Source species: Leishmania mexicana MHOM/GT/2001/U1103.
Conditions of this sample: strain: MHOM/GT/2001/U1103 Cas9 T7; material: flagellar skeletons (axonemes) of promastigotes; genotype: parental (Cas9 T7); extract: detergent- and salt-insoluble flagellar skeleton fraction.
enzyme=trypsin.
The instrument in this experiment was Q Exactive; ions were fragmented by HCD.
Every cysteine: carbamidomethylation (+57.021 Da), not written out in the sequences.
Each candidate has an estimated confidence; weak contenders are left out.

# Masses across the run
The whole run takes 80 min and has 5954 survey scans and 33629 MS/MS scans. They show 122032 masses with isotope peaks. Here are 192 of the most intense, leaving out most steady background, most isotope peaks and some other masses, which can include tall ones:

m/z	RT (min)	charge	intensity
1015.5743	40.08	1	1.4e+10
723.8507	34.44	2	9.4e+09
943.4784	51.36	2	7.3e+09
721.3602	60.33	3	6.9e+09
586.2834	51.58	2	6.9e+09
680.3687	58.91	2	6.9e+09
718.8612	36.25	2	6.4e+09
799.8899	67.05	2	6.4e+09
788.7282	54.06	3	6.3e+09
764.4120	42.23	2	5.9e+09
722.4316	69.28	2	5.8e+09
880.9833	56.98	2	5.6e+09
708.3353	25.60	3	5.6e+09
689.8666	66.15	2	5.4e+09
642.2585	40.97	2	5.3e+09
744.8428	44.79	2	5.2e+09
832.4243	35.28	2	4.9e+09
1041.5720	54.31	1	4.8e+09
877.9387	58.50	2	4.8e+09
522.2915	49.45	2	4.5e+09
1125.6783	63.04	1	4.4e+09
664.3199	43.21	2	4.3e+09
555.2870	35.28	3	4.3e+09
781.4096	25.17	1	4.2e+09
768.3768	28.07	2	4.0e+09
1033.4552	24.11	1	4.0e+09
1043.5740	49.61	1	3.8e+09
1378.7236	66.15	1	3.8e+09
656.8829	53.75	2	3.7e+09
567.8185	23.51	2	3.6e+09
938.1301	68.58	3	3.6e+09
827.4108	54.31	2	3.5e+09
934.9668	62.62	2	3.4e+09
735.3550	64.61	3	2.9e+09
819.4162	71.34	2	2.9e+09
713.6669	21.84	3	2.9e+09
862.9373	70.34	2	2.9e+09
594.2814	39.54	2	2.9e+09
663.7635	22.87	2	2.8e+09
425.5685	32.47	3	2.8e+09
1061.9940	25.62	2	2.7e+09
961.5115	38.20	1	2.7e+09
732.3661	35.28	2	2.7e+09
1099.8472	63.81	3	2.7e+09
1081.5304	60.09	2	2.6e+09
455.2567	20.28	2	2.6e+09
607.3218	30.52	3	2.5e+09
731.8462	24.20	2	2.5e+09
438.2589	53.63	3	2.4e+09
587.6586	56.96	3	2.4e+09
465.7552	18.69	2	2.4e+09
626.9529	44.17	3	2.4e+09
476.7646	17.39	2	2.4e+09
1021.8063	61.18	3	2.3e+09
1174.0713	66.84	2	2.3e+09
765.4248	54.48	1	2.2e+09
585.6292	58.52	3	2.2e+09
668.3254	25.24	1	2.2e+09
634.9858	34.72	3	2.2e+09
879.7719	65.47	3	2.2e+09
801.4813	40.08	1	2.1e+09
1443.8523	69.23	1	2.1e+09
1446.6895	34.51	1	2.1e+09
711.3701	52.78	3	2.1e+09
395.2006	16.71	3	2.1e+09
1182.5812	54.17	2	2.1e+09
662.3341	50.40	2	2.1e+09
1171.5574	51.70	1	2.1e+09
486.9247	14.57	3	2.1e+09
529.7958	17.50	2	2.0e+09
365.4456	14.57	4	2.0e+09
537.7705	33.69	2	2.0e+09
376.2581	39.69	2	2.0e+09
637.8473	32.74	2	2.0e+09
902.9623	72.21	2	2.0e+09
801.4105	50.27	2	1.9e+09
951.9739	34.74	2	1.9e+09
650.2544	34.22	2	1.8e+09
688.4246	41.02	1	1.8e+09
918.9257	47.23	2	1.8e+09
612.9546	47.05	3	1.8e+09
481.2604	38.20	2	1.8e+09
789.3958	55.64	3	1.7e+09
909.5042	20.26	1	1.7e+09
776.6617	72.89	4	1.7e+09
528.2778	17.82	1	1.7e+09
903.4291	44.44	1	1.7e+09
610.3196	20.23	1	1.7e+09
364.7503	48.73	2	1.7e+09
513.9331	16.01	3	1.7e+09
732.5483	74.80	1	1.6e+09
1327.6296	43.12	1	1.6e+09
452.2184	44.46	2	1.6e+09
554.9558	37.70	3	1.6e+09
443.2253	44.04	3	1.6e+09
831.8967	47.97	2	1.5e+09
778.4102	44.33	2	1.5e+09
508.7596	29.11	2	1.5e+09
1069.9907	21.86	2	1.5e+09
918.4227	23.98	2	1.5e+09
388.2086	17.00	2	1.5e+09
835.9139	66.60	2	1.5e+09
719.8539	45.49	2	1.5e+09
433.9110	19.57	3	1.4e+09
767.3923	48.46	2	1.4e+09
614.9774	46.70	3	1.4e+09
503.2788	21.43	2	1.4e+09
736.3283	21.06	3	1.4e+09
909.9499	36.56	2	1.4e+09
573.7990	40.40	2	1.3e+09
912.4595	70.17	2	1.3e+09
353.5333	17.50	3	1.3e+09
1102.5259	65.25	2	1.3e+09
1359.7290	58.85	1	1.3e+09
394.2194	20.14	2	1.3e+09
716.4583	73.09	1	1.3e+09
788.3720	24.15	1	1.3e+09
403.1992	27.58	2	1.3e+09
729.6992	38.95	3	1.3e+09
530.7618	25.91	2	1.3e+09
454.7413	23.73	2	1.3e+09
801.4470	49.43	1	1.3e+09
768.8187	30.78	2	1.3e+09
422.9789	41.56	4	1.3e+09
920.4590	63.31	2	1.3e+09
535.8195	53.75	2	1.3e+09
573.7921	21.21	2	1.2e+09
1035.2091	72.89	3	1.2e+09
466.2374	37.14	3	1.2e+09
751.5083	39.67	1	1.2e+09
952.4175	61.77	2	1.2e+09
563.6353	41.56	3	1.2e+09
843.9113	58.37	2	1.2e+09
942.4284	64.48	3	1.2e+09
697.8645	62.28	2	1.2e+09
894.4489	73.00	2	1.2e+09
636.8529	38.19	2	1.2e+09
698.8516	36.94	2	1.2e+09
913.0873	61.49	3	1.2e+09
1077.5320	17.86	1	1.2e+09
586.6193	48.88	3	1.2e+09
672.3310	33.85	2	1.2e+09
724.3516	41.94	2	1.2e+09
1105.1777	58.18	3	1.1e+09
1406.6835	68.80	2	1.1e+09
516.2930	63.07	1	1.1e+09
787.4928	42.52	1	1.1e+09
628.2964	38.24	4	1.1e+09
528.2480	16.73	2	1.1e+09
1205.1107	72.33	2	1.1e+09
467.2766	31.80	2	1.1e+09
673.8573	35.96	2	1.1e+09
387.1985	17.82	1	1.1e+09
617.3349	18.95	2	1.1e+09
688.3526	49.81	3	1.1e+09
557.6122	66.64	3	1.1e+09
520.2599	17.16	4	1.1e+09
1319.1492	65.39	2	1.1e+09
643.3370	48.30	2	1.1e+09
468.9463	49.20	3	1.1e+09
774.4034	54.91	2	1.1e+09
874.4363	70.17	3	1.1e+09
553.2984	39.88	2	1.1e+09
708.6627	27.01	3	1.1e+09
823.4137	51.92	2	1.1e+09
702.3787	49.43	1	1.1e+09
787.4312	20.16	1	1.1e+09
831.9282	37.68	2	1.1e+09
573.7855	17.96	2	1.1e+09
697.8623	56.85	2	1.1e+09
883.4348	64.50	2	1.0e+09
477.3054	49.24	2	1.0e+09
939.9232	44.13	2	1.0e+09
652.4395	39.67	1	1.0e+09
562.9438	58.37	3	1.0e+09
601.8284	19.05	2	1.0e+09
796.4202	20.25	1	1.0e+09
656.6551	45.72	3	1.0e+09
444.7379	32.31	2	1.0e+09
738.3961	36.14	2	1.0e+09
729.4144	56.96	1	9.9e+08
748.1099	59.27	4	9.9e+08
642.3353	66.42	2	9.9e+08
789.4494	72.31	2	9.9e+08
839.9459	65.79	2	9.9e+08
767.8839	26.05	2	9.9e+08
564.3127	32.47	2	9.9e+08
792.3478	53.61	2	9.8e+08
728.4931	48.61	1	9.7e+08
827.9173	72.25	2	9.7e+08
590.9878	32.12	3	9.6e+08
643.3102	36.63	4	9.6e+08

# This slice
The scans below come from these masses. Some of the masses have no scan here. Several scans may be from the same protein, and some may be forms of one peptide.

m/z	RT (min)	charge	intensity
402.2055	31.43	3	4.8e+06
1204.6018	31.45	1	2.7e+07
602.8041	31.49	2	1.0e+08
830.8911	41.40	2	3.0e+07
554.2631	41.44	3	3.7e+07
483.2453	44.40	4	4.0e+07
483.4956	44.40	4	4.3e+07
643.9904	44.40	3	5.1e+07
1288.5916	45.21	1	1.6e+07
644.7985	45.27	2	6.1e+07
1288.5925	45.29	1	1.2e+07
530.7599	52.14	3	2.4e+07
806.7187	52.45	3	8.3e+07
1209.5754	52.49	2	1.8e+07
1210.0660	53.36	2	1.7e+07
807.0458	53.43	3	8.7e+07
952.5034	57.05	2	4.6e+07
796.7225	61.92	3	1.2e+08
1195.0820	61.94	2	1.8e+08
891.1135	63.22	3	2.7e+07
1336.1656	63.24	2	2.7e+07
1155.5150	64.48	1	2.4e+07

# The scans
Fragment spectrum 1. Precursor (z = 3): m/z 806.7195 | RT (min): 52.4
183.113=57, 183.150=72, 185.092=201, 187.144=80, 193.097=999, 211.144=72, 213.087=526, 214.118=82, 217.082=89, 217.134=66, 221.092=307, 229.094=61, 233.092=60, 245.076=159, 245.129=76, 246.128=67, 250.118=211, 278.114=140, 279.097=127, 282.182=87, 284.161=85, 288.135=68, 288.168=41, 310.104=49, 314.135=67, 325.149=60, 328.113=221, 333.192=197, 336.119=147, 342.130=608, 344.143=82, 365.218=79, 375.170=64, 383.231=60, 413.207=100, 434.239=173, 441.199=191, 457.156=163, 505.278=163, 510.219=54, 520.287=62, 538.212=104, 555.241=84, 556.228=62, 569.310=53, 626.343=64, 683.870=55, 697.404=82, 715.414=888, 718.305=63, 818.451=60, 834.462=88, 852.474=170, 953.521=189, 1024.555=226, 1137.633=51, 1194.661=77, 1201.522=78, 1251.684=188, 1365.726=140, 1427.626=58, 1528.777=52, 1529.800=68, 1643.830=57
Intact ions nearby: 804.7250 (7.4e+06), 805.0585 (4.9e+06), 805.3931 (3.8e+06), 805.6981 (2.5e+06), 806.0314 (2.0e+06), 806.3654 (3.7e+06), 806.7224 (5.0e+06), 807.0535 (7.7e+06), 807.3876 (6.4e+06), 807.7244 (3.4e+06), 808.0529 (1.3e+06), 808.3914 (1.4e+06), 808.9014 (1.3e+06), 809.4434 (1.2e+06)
Suggested sequence: GYDPDEVNYNGGLATHPLATWK 99%
Source protein: Uncharacterized protein (LMXM_06_0270, E9AKQ5)
Fragment annotation: 183.150 (internal PL-CO), 185.092 (internal DP-CO), 193.097 (a(2)+), 211.144 (internal PL), 213.087 (internal DP), 214.118 (internal VN), 217.082 (internal DE-CO), 221.092 (b(2)+), 229.094 (internal NGG), 245.076 (internal DE), 250.118 (internal NY-CO), 278.114 (internal NY), 279.097 (internal YD), 282.182 (internal PLA), 288.135 (internal TW), 328.113 (internal DPD), 333.192 (y(2)+), 336.119 (b(3)+), 342.130 (internal PDE), 344.143 (internal DEV), 383.231 (internal PLAT), 434.239 (y(3)+), 441.199 (internal PDEV), 457.156 (internal DPDE), 505.278 (y(4)+), 555.241 (internal PDEVN), 569.310 (internal PLATW), 626.343 (y(12)++), 697.404 (y(6)-H2O+), 715.414 (y(6)+), 718.305 (internal PDEVNY), 834.462 (y(7)-H2O+), 852.474 (y(7)+), 953.521 (y(8)+), 1024.555 (y(9)+), 1137.633 (y(10)+), 1194.661 (y(11)+), 1251.684 (y(12)+), 1365.726 (y(13)+), 1528.777 (y(14)+)

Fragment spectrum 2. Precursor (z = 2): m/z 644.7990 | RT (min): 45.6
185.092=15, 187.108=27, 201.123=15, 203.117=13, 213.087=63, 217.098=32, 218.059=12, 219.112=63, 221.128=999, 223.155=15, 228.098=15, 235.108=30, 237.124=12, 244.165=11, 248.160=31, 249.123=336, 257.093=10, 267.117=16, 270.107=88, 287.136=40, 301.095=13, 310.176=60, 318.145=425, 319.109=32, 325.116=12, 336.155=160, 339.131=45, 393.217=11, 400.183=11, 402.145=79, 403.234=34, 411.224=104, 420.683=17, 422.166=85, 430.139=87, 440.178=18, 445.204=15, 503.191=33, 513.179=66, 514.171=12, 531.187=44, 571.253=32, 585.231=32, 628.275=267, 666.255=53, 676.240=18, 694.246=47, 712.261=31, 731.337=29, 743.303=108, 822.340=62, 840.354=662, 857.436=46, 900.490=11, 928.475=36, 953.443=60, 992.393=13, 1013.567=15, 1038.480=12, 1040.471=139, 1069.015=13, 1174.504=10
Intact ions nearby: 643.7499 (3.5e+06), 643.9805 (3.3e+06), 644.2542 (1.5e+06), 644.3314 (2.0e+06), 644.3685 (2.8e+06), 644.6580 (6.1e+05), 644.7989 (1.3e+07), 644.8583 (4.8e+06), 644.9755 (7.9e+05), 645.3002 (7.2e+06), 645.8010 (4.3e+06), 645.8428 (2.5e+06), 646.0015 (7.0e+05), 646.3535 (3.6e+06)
Suggested sequence: TFSLPDGCTYK 99%
Source protein: Uncharacterized protein (LMXM_06_0270, E9AKQ5)
Fragment annotation: 185.092 (internal PD-CO), 201.123 (internal SL), 213.087 (internal PD), 217.098 (internal FS-H2O), 218.059 (internal GC), 221.128 (a(2)+), 235.108 (internal FS), 249.123 (b(2)+), 270.107 (internal PDG), 301.095 (internal GCT-H2O), 310.176 (y(2)+), 318.145 (b(3)-H2O+), 319.109 (internal GCT), 336.155 (b(3)+), 393.217 (y(3)-H2O+), 411.224 (y(3)+), 420.683 (y(7)++), 430.139 (internal PDGC), 531.187 (internal PDGCT), 571.253 (y(4)+), 628.275 (y(5)+), 694.246 (internal PDGCTY), 743.303 (y(6)+), 822.340 (y(7)-H2O+), 840.354 (y(7)+), 953.443 (y(8)+), 1040.471 (y(9)+)

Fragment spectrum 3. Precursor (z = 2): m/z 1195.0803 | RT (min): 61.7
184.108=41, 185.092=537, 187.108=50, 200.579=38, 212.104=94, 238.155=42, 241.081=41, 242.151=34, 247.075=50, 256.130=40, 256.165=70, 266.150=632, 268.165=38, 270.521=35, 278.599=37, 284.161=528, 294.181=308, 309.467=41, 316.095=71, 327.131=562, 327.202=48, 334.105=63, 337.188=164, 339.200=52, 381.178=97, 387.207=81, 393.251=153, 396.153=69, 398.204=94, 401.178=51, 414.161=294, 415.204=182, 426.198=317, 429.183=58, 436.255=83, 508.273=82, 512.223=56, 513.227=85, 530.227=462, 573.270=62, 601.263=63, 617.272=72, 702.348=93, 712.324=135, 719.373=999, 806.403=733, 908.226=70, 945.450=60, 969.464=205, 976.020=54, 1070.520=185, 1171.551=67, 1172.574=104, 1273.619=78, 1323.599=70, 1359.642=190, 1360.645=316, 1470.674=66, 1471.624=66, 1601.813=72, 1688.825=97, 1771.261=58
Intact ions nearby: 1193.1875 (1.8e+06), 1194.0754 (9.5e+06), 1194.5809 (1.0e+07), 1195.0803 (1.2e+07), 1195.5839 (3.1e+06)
Suggested sequence: VAPSVMDSLQSTTTYSPNDVFK via the M+2 peak 90%
Source protein: Uncharacterized protein (LMXM_06_0270, E9AKQ5)
Fragment annotation: 256.130 (internal APS), 266.150 (internal PSV-H2O), 268.165 (b(3)+), 284.161 (internal PSV), 294.181 (y(2)+), 316.095 (internal MDS-H2O), 327.131 (internal PND), 334.105 (internal MDS), 337.188 (b(4)-H2O+), 393.251 (y(3)+), 414.161 (internal SPND), 415.204 (internal PSVM), 426.198 (internal PNDV), 436.255 (b(5)-H2O+), 508.273 (y(4)+), 530.227 (internal PSVMD), 573.270 (internal PNDVF), 702.348 (y(6)-NH3+), 719.373 (y(6)+), 806.403 (y(7)+), 969.464 (y(8)+), 1070.520 (y(9)+), 1171.551 (y(10)+), 1359.642 (y(12)+), 1360.645 (y(12)+ iso1), 1470.674 (y(13)-NH3+)

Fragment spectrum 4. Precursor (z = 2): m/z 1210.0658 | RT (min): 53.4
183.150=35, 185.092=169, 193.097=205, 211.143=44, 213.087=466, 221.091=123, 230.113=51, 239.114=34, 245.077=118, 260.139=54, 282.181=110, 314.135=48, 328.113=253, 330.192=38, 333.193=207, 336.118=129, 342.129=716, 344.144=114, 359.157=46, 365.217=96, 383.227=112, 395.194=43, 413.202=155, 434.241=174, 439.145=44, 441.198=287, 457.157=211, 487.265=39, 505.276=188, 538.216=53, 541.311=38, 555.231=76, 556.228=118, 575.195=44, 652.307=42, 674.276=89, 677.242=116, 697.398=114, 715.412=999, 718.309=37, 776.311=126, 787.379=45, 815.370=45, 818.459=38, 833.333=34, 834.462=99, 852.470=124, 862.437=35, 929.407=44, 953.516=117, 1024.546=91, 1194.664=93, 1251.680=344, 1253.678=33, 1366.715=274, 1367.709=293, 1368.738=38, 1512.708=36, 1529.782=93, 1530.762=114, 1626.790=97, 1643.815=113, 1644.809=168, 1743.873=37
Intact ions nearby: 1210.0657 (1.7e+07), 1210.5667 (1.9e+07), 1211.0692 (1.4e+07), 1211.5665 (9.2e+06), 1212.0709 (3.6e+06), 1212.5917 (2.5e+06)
Relative to scan 1, this peptide measures about 0.98 Da heavier. Recurring here: that scan's y(3)+, y(4)+, y(6)+, y(7)+, y(8)+, y(9)+, y(11)+ and y(12)+. Shifted by that mass: that scan's y(13)+ to 1366.715, y(14)+ to 1529.782.
Suggested sequence: GYDPDEVNYN[Deamidated]GGLATHPLATWK 99%
Source protein: Uncharacterized protein (LMXM_06_0270, E9AKQ5)
Fragment annotation: 183.150 (internal PL-CO), 185.092 (internal DP-CO), 193.097 (a(2)+), 211.143 (internal PL), 213.087 (internal DP), 221.091 (b(2)+), 239.114 (internal TH), 245.077 (internal DE), 282.181 (internal PLA), 328.113 (internal DPD), 333.193 (y(2)+), 336.118 (b(3)+), 342.129 (internal PDE), 344.144 (internal DEV), 383.227 (internal PLAT), 434.241 (y(3)+), 441.198 (internal PDEV), 457.157 (internal DPDE), 487.265 (y(4)-H2O+), 505.276 (y(4)+), 677.242 (b(6)+), 697.398 (y(6)-H2O+), 715.412 (y(6)+), 776.311 (b(7)+), 834.462 (y(7)-H2O+), 852.470 (y(7)+), 953.516 (y(8)+), 1024.546 (y(9)+), 1194.664 (y(11)+), 1251.680 (y(12)+), 1366.715 (y(13)+), 1367.709 (y(13)+ iso1), 1529.782 (y(14)+), 1626.790 (y(15)-NH3+), 1643.815 (y(15)+), 1644.809 (y(15)+ iso1)

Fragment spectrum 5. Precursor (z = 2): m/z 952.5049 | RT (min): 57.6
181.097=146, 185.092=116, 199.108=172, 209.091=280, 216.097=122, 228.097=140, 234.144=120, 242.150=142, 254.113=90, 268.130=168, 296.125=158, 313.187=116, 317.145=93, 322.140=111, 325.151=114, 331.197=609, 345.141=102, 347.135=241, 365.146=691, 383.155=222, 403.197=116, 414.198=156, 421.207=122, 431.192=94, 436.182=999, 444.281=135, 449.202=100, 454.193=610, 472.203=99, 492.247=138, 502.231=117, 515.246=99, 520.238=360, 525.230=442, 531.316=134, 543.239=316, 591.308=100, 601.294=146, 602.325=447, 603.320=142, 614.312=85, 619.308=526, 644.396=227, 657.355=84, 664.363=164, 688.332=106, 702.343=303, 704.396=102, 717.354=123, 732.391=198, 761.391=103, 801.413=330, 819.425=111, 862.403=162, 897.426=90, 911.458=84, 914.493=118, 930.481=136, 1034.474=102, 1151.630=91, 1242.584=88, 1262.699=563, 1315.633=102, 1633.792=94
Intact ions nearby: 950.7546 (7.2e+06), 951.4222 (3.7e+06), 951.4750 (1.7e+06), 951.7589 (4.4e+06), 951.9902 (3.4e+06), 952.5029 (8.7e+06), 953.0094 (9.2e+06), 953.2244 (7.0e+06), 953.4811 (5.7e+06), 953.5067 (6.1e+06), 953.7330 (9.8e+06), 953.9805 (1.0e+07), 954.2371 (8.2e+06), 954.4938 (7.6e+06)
Suggested sequence: EPSSAAVPTSYAVLSLPSK 90%
Source protein: Uncharacterized protein (LMXM_06_0270, E9AKQ5)
Fragment annotation: 199.108 (a(2)+), 209.091 (b(2)-H2O+), 234.144 (y(2)+), 242.150 (internal AAV), 296.125 (b(3)-H2O+), 313.187 (y(3)-H2O+), 317.145 (internal SSAA), 322.140 (internal SYA), 331.197 (y(3)+), 383.155 (b(4)-H2O+), 414.198 (internal PSSAA), 421.207 (internal SYAV), 444.281 (y(4)+), 449.202 (internal PTSY), 454.193 (b(5)-H2O+), 472.203 (b(5)+), 515.246 (a(6)+), 520.238 (internal PTSYA), 525.230 (b(6)-H2O+), 531.316 (y(5)+), 543.239 (b(6)+), 619.308 (internal PTSYAV), 644.396 (y(6)+), 1262.699 (y(12)+)

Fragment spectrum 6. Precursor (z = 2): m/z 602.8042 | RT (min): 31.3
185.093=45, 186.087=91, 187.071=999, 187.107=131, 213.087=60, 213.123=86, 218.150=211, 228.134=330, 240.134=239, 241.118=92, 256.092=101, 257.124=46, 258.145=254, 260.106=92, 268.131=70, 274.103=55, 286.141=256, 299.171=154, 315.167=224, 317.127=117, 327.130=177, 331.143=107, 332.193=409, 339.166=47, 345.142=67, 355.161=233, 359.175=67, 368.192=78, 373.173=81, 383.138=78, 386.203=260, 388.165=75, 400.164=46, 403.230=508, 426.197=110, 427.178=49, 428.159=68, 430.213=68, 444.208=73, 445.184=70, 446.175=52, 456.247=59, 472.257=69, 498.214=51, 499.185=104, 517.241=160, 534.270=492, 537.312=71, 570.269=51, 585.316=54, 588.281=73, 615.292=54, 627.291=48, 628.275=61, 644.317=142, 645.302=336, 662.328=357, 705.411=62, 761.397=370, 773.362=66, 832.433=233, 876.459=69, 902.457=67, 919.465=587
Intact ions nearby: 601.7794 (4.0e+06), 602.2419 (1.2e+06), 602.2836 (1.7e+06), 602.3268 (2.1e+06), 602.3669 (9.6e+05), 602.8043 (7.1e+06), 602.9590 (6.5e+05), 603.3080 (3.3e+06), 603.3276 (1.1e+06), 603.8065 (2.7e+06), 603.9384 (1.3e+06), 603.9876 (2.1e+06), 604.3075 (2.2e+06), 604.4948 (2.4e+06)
Suggested sequence: DAVSAVQMANAK 99%
Source protein: Uncharacterized protein (LMXM_06_0270, E9AKQ5)
Fragment annotation: 186.087 (internal AN), 187.071 (b(2)+), 187.107 (internal VS), 218.150 (y(2)+), 228.134 (internal VQ), 257.124 (internal ANA), 258.145 (a(3)+), 260.106 (internal QM), 268.131 (b(3)-H2O+), 286.141 (b(3)+), 299.171 (internal AVQ), 315.167 (y(3)-NH3+), 317.127 (internal MAN), 331.143 (internal QMA), 332.193 (y(3)+), 355.161 (b(4)-H2O+), 359.175 (internal VQM), 373.173 (b(4)+), 386.203 (y(4)-NH3+), 388.165 (internal MANA), 403.230 (y(4)+), 426.197 (b(5)-H2O+), 430.213 (internal AVQM), 444.208 (b(5)+), 445.184 (internal QMAN), 517.241 (y(5)-NH3+), 534.270 (y(5)+), 645.302 (y(6)-NH3+), 662.328 (y(6)+), 761.397 (y(7)+), 832.433 (y(8)+), 919.465 (y(9)+)

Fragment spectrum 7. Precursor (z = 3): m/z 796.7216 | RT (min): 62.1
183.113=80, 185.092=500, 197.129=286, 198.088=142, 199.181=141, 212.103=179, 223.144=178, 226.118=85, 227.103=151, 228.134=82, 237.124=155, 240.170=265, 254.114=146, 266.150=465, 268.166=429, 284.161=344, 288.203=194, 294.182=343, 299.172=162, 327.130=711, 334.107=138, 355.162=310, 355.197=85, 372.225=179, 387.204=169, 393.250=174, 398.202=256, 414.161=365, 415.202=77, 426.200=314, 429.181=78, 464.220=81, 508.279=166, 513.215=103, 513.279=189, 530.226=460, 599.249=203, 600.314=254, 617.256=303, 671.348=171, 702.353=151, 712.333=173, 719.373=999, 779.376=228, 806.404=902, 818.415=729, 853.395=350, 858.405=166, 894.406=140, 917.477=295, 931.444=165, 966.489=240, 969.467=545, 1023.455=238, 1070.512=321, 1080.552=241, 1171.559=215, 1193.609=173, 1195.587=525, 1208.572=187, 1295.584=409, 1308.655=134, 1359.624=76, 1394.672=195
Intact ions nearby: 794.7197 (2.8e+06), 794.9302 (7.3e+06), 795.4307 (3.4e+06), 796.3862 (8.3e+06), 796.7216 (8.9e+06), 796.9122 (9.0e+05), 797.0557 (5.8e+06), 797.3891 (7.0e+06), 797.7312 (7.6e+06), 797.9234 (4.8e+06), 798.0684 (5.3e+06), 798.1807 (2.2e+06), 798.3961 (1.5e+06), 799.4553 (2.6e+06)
Suggested sequence: VAPSVMDSLQSTTTYSPNDVFK via the M+1 peak 98%
Source protein: Uncharacterized protein (LMXM_06_0270, E9AKQ5)
Fragment annotation: 197.129 (y(3)++), 240.170 (a(3)+), 266.150 (internal PSV-H2O), 268.166 (b(3)+), 284.161 (internal PSV), 294.182 (y(2)+), 327.130 (internal PND), 334.107 (internal MDS), 355.197 (b(4)+), 393.250 (y(3)+), 414.161 (internal SPND), 415.202 (internal PSVM), 426.200 (internal PNDV), 508.279 (y(4)+), 530.226 (internal PSVMD), 617.256 (internal PSVMDS), 702.353 (y(6)-NH3+), 719.373 (y(6)+), 806.404 (y(7)+), 969.467 (y(8)+), 1070.512 (y(9)+), 1171.559 (y(10)+)

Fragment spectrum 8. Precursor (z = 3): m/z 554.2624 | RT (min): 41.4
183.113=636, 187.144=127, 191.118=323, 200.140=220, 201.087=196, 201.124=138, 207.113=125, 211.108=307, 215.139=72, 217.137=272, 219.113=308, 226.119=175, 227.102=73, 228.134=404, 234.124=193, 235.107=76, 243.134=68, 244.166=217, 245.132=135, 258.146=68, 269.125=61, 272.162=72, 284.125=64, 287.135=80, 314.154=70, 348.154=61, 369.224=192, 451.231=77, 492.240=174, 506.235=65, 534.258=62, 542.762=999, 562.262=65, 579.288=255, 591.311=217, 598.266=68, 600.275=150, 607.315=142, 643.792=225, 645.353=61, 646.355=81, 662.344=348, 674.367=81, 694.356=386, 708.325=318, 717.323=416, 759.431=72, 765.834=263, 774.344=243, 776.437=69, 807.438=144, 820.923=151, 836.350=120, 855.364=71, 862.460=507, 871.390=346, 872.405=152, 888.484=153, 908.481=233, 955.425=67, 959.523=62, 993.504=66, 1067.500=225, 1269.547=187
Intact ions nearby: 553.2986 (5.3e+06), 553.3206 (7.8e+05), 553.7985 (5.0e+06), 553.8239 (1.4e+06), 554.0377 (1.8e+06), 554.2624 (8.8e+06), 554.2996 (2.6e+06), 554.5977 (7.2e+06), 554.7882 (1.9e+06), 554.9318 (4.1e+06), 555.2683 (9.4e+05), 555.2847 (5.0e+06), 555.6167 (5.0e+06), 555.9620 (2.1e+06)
Suggested sequence: LNFSDGRYEQFER 99%
Source protein: Uncharacterized protein (LMXM_06_0270, E9AKQ5)
Fragment annotation: 200.140 (a(2)+), 207.113 (internal FS-CO), 211.108 (b(2)-NH3+), 226.119 (y(3)++), 228.134 (b(2)+), 235.107 (internal FS), 287.135 (y(2)-NH3+), 451.231 (y(3)+), 506.235 (internal GRYE), 542.762 (y(8)++), 562.262 (y(4)-NH3+), 579.288 (y(4)+), 600.275 (y(9)++), 643.792 (y(10)++), 708.325 (y(5)+), 717.323 (y(11)++), 765.834 (y(12)-NH3++), 774.344 (y(12)++), 871.390 (y(6)+), 1067.500 (y(8)-NH3+), 1269.547 (y(10)-NH3+)

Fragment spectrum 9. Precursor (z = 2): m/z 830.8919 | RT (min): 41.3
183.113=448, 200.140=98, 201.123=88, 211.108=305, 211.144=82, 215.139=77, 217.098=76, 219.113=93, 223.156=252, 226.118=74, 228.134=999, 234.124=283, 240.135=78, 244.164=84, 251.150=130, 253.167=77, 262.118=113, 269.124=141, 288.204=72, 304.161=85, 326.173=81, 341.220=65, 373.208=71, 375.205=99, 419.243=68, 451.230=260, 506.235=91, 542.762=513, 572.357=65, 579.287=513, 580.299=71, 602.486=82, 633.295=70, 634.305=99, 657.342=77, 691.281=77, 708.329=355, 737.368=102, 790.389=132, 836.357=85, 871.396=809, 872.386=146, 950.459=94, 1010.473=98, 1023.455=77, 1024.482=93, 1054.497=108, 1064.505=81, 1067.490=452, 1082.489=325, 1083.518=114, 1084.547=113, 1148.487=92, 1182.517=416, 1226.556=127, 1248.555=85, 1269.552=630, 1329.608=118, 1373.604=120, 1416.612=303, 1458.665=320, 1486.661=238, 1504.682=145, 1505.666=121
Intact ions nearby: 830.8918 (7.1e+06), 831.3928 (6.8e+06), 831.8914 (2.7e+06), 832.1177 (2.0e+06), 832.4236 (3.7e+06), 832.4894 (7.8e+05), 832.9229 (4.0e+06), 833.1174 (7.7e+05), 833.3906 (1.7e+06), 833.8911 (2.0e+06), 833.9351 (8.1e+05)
The same neutral mass as scan 8, at another charge and at about the same time. Shared peaks include scan 8's b(2)+, y(3)+, y(4)+, y(5)+, y(6)+ and y(8)++.
Suggested sequence: LNFSDGRYEQFER 99%
Source protein: Uncharacterized protein (LMXM_06_0270, E9AKQ5)
Fragment annotation: 200.140 (a(2)+), 211.108 (b(2)-NH3+), 228.134 (b(2)+), 234.124 (internal NF-CO), 262.118 (internal NF), 304.161 (y(2)+), 375.205 (b(3)+), 451.230 (y(3)+), 506.235 (internal GRYE), 542.762 (y(8)++), 579.287 (y(4)+), 708.329 (y(5)+), 790.389 (b(7)+), 871.396 (y(6)+), 1010.473 (y(7)-NH3+), 1054.497 (a(9)+), 1067.490 (y(8)-NH3+), 1082.489 (b(9)+), 1182.517 (y(9)-NH3+), 1269.552 (y(10)-NH3+), 1416.612 (y(11)-NH3+), 1458.665 (a(12)+), 1486.661 (b(12)+)

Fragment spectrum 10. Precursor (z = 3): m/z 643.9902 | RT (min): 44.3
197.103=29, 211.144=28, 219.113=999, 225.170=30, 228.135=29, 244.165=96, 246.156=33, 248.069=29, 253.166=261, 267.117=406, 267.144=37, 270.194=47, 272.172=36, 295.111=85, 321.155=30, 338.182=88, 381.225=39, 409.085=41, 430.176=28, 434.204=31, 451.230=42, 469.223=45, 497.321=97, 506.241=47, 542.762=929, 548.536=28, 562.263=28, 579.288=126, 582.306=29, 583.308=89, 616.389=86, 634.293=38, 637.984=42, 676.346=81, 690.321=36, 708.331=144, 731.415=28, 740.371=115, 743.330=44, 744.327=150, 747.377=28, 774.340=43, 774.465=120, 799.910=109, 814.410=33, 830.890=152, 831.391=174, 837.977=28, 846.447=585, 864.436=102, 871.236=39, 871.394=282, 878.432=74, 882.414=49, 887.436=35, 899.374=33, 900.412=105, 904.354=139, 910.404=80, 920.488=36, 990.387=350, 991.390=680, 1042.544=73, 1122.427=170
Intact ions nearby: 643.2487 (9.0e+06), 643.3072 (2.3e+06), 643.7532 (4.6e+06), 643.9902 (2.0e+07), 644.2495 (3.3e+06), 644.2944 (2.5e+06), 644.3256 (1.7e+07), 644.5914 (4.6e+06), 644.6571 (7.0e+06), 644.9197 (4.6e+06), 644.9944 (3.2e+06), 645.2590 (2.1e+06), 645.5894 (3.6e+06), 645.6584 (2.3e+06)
Compared with scan 9, this peptide measures about 269.18 Da heavier. Recurring here: that scan's y(3)+, y(4)+, y(5)+, y(6)+ and y(8)++. Shifted by that mass: scan 9's b(2)+ to 497.321 (b(4)+ here).
Suggested sequence: IRLNFSDGRYEQFER 99%
Source protein: Uncharacterized protein (LMXM_06_0270, E9AKQ5)
Fragment annotation: 228.135 (internal LN), 253.166 (b(2)-NH3+), 270.194 (b(2)+), 434.204 (y(3)-NH3+), 451.230 (y(3)+), 497.321 (b(4)+), 542.762 (y(8)++), 562.263 (y(4)-NH3+), 579.288 (y(4)+), 637.984 (parent-H2O+++), 676.346 (b(11)++), 690.321 (y(5)-H2O+), 708.331 (y(5)+), 731.415 (b(6)+), 740.371 (b(12)++), 774.340 (y(12)++), 830.890 (y(13)++), 831.391 (y(13)++ iso1), 846.447 (b(7)+), 871.394 (y(6)+), 878.432 (b(14)++), 1042.544 (b(9)-NH3+)

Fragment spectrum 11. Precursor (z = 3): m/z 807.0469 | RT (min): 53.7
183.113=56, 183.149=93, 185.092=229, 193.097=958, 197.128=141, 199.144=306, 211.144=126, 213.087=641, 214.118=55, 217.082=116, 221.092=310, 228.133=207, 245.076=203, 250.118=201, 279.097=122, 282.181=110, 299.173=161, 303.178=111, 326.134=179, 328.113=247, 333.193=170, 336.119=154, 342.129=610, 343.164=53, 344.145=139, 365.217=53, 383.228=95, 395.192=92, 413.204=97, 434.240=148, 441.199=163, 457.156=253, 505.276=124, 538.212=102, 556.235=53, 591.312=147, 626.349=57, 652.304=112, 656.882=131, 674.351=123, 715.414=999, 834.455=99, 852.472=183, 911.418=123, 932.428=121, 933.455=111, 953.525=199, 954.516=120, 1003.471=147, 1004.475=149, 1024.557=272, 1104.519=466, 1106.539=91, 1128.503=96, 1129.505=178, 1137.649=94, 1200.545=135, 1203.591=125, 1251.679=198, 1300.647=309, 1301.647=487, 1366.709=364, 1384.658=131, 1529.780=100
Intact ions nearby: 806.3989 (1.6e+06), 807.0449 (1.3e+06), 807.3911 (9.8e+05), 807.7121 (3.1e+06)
The same neutral mass as scan 4, in a different charge state and at about the same time. Recurring here: scan 4's y(4)+, y(6)+, y(7)+, y(8)+, y(9)+, y(12)+, y(13)+ and y(14)+.
Suggested sequence: GYDPDEVNYN[Deamidated]GGLATHPLATWK 99%
Source protein: Uncharacterized protein (LMXM_06_0270, E9AKQ5)
Fragment annotation: 193.097 (a(2)+), 221.092 (b(2)+), 228.133 (internal GGL), 282.181 (internal PLA), 299.173 (internal GGLA), 326.134 (internal DEV-H2O), 328.113 (internal DPD), 333.193 (y(2)+), 336.119 (b(3)+), 342.129 (internal PDE), 343.164 (internal EVN), 344.145 (internal DEV), 383.228 (internal PLAT), 434.240 (y(3)+), 441.199 (internal PDEV), 457.156 (internal DPDE), 505.276 (y(4)+), 626.349 (y(12)++), 715.414 (y(6)+), 834.455 (y(7)-H2O+), 852.472 (y(7)+), 953.525 (y(8)+), 1024.557 (y(9)+), 1128.503 (b(21)-NH3++), 1137.649 (y(10)+), 1251.679 (y(12)+), 1366.709 (y(13)+), 1529.780 (y(14)+)

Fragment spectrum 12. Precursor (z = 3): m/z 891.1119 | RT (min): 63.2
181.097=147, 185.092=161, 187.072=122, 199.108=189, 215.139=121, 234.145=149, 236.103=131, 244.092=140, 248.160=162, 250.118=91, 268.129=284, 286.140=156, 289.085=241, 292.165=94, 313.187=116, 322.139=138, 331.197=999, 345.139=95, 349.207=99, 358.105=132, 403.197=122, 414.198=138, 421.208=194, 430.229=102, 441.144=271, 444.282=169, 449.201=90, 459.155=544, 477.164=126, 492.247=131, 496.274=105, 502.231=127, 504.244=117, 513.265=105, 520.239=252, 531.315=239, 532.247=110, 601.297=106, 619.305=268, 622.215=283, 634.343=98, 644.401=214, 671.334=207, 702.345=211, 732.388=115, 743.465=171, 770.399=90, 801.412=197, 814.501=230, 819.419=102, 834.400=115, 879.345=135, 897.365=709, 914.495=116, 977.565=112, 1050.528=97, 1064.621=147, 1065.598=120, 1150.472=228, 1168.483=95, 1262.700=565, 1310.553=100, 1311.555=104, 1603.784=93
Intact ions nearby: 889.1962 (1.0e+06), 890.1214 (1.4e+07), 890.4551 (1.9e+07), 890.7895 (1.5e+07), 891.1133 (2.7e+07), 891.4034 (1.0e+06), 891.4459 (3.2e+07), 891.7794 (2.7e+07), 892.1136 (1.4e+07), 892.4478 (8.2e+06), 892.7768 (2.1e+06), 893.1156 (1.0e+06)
Against scan 5, this peptide measures about 767.32 Da heavier. The peaks in common include that scan's y(2)+, y(3)+, y(4)+, y(5)+, y(6)+ and y(12)+. Shifted by that mass: that scan's b(6)+ to 1310.553 (b(12)+ here).
Suggested sequence: [Acetyl]-MDSTYKEPSSAAVPTSYAVLSLPSK 99%
Source protein: Uncharacterized protein (LMXM_06_0270, E9AKQ5)
Fragment annotation: 181.097 (internal PT-H2O), 185.092 (internal PS), 199.108 (internal PT), 234.145 (y(2)+), 268.129 (internal PTS-H2O), 286.140 (internal PTS), 289.085 (b(2)+), 292.165 (internal YK), 313.187 (y(3)-H2O+), 322.139 (internal SYA), 331.197 (y(3)+), 358.105 (b(3)-H2O+), 403.197 (internal YKE-H2O), 414.198 (internal PSSAA), 421.208 (internal YKE), 444.282 (y(4)+), 449.201 (internal PTSY), 459.155 (b(4)-H2O+), 477.164 (b(4)+), 513.265 (internal PSSAAV), 520.239 (internal PTSYA), 531.315 (y(5)+), 619.305 (internal PTSYAV), 622.215 (b(5)-H2O+), 644.401 (y(6)+), 743.465 (y(7)+), 814.501 (y(8)+), 897.365 (b(7)+), 977.565 (y(9)+), 1150.472 (b(10)-H2O+), 1168.483 (b(10)+), 1262.700 (y(12)+), 1310.553 (b(12)+), 1311.555 (b(12)+ iso1)

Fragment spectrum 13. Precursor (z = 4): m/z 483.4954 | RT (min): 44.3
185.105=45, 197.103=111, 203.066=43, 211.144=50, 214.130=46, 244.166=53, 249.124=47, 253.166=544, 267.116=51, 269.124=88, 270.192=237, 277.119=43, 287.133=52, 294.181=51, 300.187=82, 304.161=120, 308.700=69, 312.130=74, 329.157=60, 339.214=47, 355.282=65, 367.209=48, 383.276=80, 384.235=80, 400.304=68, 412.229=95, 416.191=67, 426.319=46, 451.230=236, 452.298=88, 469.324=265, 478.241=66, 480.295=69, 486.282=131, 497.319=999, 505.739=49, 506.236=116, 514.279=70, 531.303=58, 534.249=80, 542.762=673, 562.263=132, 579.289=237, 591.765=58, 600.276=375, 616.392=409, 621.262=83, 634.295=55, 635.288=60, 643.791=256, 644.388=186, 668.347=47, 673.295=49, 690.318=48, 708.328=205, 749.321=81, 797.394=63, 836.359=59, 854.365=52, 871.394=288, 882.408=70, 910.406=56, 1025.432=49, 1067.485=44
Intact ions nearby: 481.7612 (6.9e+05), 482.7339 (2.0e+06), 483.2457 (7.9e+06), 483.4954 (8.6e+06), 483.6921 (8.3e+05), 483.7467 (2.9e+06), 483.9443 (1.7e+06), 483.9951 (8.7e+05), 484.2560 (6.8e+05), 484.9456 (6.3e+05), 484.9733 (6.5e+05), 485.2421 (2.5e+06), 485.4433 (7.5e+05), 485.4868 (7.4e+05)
Suggested sequence: IRLNFSDGRYEQFER via the M+1 peak 99%
Source protein: Uncharacterized protein (LMXM_06_0270, E9AKQ5)
Fragment annotation: 203.066 (internal SD), 214.130 (internal GR), 249.124 (internal FE-CO), 253.166 (b(2)-NH3+), 270.192 (b(2)+), 277.119 (internal FE), 287.133 (y(2)-NH3+), 304.161 (y(2)+), 329.157 (internal DGR), 355.282 (a(3)+), 383.276 (b(3)+), 384.235 (internal RLN), 416.191 (internal SDGR), 451.230 (y(3)+), 469.324 (a(4)+), 480.295 (b(4)-NH3+), 497.319 (b(4)+), 505.739 (y(7)-NH3++), 506.236 (internal GRYE), 531.303 (internal RLNF), 534.249 (y(8)-NH3++), 542.762 (y(8)++), 562.263 (y(4)-NH3+), 579.289 (y(4)+), 591.765 (y(9)-NH3++), 600.276 (y(9)++), 616.392 (a(5)+), 643.791 (y(10)++), 644.388 (b(5)+), 690.318 (y(5)-H2O+), 708.328 (y(5)+), 854.365 (y(6)-NH3+), 871.394 (y(6)+), 1067.485 (y(8)-NH3+)

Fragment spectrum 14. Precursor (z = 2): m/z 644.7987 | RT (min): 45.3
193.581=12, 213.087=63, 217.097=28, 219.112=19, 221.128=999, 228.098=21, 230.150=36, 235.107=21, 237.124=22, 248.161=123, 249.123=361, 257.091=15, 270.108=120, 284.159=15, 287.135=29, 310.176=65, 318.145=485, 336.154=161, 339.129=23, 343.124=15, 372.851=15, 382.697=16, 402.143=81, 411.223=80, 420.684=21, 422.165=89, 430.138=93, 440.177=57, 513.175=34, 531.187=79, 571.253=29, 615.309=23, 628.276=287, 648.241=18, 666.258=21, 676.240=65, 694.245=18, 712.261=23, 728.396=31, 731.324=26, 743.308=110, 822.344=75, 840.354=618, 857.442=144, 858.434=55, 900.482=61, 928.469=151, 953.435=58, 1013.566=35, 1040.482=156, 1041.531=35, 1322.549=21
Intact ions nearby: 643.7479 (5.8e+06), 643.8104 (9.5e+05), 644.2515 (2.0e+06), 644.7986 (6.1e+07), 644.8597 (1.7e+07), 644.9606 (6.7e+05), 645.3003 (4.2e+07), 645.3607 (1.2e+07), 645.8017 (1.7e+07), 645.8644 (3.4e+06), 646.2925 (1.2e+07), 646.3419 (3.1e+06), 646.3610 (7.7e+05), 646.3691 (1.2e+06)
Same precursor as scan 2 and at about the same time. The peaks in common include that scan's y(3)+, y(4)+, y(5)+, y(6)+, y(7)+, y(7)++, y(8)+ and y(9)+.
Suggested sequence: TFSLPDGCTYK 99%
Source protein: Uncharacterized protein (LMXM_06_0270, E9AKQ5)
Fragment annotation: 213.087 (internal PD), 217.097 (internal FS-H2O), 221.128 (a(2)+), 235.107 (internal FS), 249.123 (b(2)+), 270.108 (internal PDG), 310.176 (y(2)+), 318.145 (b(3)-H2O+), 336.154 (b(3)+), 411.223 (y(3)+), 420.684 (y(7)++), 430.138 (internal PDGC), 531.187 (internal PDGCT), 571.253 (y(4)+), 628.276 (y(5)+), 694.245 (internal PDGCTY), 743.308 (y(6)+), 822.344 (y(7)-H2O+), 840.354 (y(7)+), 953.435 (y(8)+), 1040.482 (y(9)+)

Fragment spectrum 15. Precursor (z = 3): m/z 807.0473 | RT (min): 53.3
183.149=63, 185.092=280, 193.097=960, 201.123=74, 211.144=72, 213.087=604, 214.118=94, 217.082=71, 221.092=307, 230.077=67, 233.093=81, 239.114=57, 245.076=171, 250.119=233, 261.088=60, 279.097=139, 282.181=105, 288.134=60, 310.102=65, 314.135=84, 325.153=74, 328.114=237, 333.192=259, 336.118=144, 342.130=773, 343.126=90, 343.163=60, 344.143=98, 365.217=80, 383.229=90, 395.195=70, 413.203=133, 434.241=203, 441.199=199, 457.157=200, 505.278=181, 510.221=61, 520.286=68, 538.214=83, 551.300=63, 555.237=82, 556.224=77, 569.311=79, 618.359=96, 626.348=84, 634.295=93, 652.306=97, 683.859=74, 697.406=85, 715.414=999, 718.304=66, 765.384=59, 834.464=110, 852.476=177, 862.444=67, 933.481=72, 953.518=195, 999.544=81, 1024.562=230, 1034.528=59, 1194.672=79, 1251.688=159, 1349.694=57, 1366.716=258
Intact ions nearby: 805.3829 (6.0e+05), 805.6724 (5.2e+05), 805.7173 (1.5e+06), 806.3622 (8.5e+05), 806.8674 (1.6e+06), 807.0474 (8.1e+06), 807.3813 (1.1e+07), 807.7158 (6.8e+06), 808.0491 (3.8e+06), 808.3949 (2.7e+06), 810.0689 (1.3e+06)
The same precursor as scan 11 and at about the same time. The peaks in common include that scan's y(4)+, y(6)+, y(7)+, y(8)+, y(9)+, y(12)+, y(12)++ and y(13)+.
Suggested sequence: GYDPDEVNYN[Deamidated]GGLATHPLATWK 99%
Source protein: Uncharacterized protein (LMXM_06_0270, E9AKQ5)
Fragment annotation: 183.149 (internal PL-CO), 185.092 (internal DP-CO), 193.097 (a(2)+), 211.144 (internal PL), 213.087 (internal DP), 214.118 (internal VN), 217.082 (internal DE-CO), 221.092 (b(2)+), 230.077 (internal N[Deamidated]GG), 239.114 (internal TH), 245.076 (internal DE), 279.097 (internal YD), 282.181 (internal PLA), 288.134 (internal TW), 325.153 (internal EVN-H2O), 328.114 (internal DPD), 333.192 (y(2)+), 336.118 (b(3)+), 342.130 (internal PDE), 343.163 (internal EVN), 344.143 (internal DEV), 383.229 (internal PLAT), 434.241 (y(3)+), 441.199 (internal PDEV), 457.157 (internal DPDE), 505.278 (y(4)+), 569.311 (internal PLATW), 618.359 (y(5)+), 626.348 (y(12)++), 683.859 (y(13)++), 697.406 (y(6)-H2O+), 715.414 (y(6)+), 718.304 (internal PDEVNY), 765.384 (y(14)++), 834.464 (y(7)-H2O+), 852.476 (y(7)+), 953.518 (y(8)+), 1024.562 (y(9)+), 1194.672 (y(11)+), 1251.688 (y(12)+), 1349.694 (y(13)-NH3+), 1366.716 (y(13)+)

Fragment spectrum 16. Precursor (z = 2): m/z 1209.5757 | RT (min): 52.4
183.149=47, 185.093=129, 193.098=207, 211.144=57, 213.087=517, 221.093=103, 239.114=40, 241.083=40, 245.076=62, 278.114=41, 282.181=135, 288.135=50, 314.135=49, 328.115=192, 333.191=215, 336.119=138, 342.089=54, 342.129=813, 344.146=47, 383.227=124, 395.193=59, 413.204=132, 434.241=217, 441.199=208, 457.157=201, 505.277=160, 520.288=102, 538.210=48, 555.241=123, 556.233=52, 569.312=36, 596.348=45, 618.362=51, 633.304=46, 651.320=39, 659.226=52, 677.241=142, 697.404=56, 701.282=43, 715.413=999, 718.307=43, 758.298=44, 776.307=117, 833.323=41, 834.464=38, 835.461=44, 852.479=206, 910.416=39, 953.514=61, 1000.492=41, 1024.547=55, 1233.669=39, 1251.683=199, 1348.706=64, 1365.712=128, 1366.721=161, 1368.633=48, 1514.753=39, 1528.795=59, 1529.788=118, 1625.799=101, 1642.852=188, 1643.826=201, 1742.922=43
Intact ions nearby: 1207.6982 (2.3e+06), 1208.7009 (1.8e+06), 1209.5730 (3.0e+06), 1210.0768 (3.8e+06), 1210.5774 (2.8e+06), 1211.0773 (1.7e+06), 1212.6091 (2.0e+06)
Same neutral mass as scan 1, in a different charge state and at about the same time. Recurring here: that scan's y(4)+, y(6)+, y(7)+, y(8)+, y(9)+, y(12)+, y(13)+ and y(14)+.
Suggested sequence: GYDPDEVNYNGGLATHPLATWK 99%
Source protein: Uncharacterized protein (LMXM_06_0270, E9AKQ5)
Fragment annotation: 183.149 (internal PL-CO), 185.093 (internal DP-CO), 193.098 (a(2)+), 211.144 (internal PL), 213.087 (internal DP), 221.093 (b(2)+), 239.114 (internal TH), 245.076 (internal DE), 278.114 (internal NY), 282.181 (internal PLA), 288.135 (internal TW), 328.115 (internal DPD), 333.191 (y(2)+), 336.119 (b(3)+), 342.129 (internal PDE), 344.146 (internal DEV), 383.227 (internal PLAT), 434.241 (y(3)+), 441.199 (internal PDEV), 457.157 (internal DPDE), 505.277 (y(4)+), 555.241 (internal PDEVN), 569.312 (internal PLATW), 618.362 (y(5)+), 659.226 (b(6)-H2O+), 677.241 (b(6)+), 697.404 (y(6)-H2O+), 715.413 (y(6)+), 718.307 (internal PDEVNY), 758.298 (b(7)-H2O+), 776.307 (b(7)+), 834.464 (y(7)-H2O+), 835.461 (y(7)-NH3+), 852.479 (y(7)+), 953.514 (y(8)+), 1024.547 (y(9)+), 1233.669 (y(12)-H2O+), 1251.683 (y(12)+), 1348.706 (y(13)-NH3+), 1365.712 (y(13)+), 1366.721 (y(13)+ iso1), 1528.795 (y(14)+), 1625.799 (y(15)-NH3+), 1642.852 (y(15)+)

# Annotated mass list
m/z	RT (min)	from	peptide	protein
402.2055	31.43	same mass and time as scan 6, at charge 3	DAVSAVQMANAK	Uncharacterized protein (E9AKQ5)
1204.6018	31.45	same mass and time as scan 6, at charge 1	DAVSAVQMANAK	Uncharacterized protein (E9AKQ5)
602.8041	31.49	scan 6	DAVSAVQMANAK	Uncharacterized protein (E9AKQ5)
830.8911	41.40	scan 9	LNFSDGRYEQFER	Uncharacterized protein (E9AKQ5)
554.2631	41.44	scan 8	LNFSDGRYEQFER	Uncharacterized protein (E9AKQ5)
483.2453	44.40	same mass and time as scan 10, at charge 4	IRLNFSDGRYEQFER	Uncharacterized protein (E9AKQ5)
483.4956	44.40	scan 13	IRLNFSDGRYEQFER via the M+1 peak	Uncharacterized protein (E9AKQ5)
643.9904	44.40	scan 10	IRLNFSDGRYEQFER	Uncharacterized protein (E9AKQ5)
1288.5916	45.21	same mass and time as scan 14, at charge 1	TFSLPDGCTYK	Uncharacterized protein (E9AKQ5)
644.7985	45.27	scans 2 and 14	TFSLPDGCTYK	Uncharacterized protein (E9AKQ5)
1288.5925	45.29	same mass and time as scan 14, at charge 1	TFSLPDGCTYK	Uncharacterized protein (E9AKQ5)
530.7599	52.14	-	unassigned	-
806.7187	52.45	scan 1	GYDPDEVNYNGGLATHPLATWK	Uncharacterized protein (E9AKQ5)
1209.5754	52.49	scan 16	GYDPDEVNYNGGLATHPLATWK	Uncharacterized protein (E9AKQ5)
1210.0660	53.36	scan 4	GYDPDEVNYN[Deamidated]GGLATHPLATWK	Uncharacterized protein (E9AKQ5)
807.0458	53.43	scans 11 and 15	GYDPDEVNYN[Deamidated]GGLATHPLATWK	Uncharacterized protein (E9AKQ5)
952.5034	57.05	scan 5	EPSSAAVPTSYAVLSLPSK	Uncharacterized protein (E9AKQ5)
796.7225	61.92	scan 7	VAPSVMDSLQSTTTYSPNDVFK via the M+1 peak	Uncharacterized protein (E9AKQ5)
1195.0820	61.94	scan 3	VAPSVMDSLQSTTTYSPNDVFK via the M+2 peak	Uncharacterized protein (E9AKQ5)
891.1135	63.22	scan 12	[Acetyl]-MDSTYKEPSSAAVPTSYAVLSLPSK	Uncharacterized protein (E9AKQ5)
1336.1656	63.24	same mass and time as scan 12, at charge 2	[Acetyl]-MDSTYKEPSSAAVPTSYAVLSLPSK	Uncharacterized protein (E9AKQ5)
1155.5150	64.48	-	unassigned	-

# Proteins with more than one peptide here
- Scans 1, 2, 3, 4, 5, 6, 7, 8, 9, 10, 11, 12, 13, 14, 15 and 16: 8 peptides of Uncharacterized protein (LMXM_06_0270, E9AKQ5). These scans cover residues 1-25, 32-76 and 83-119 of its 312 residues.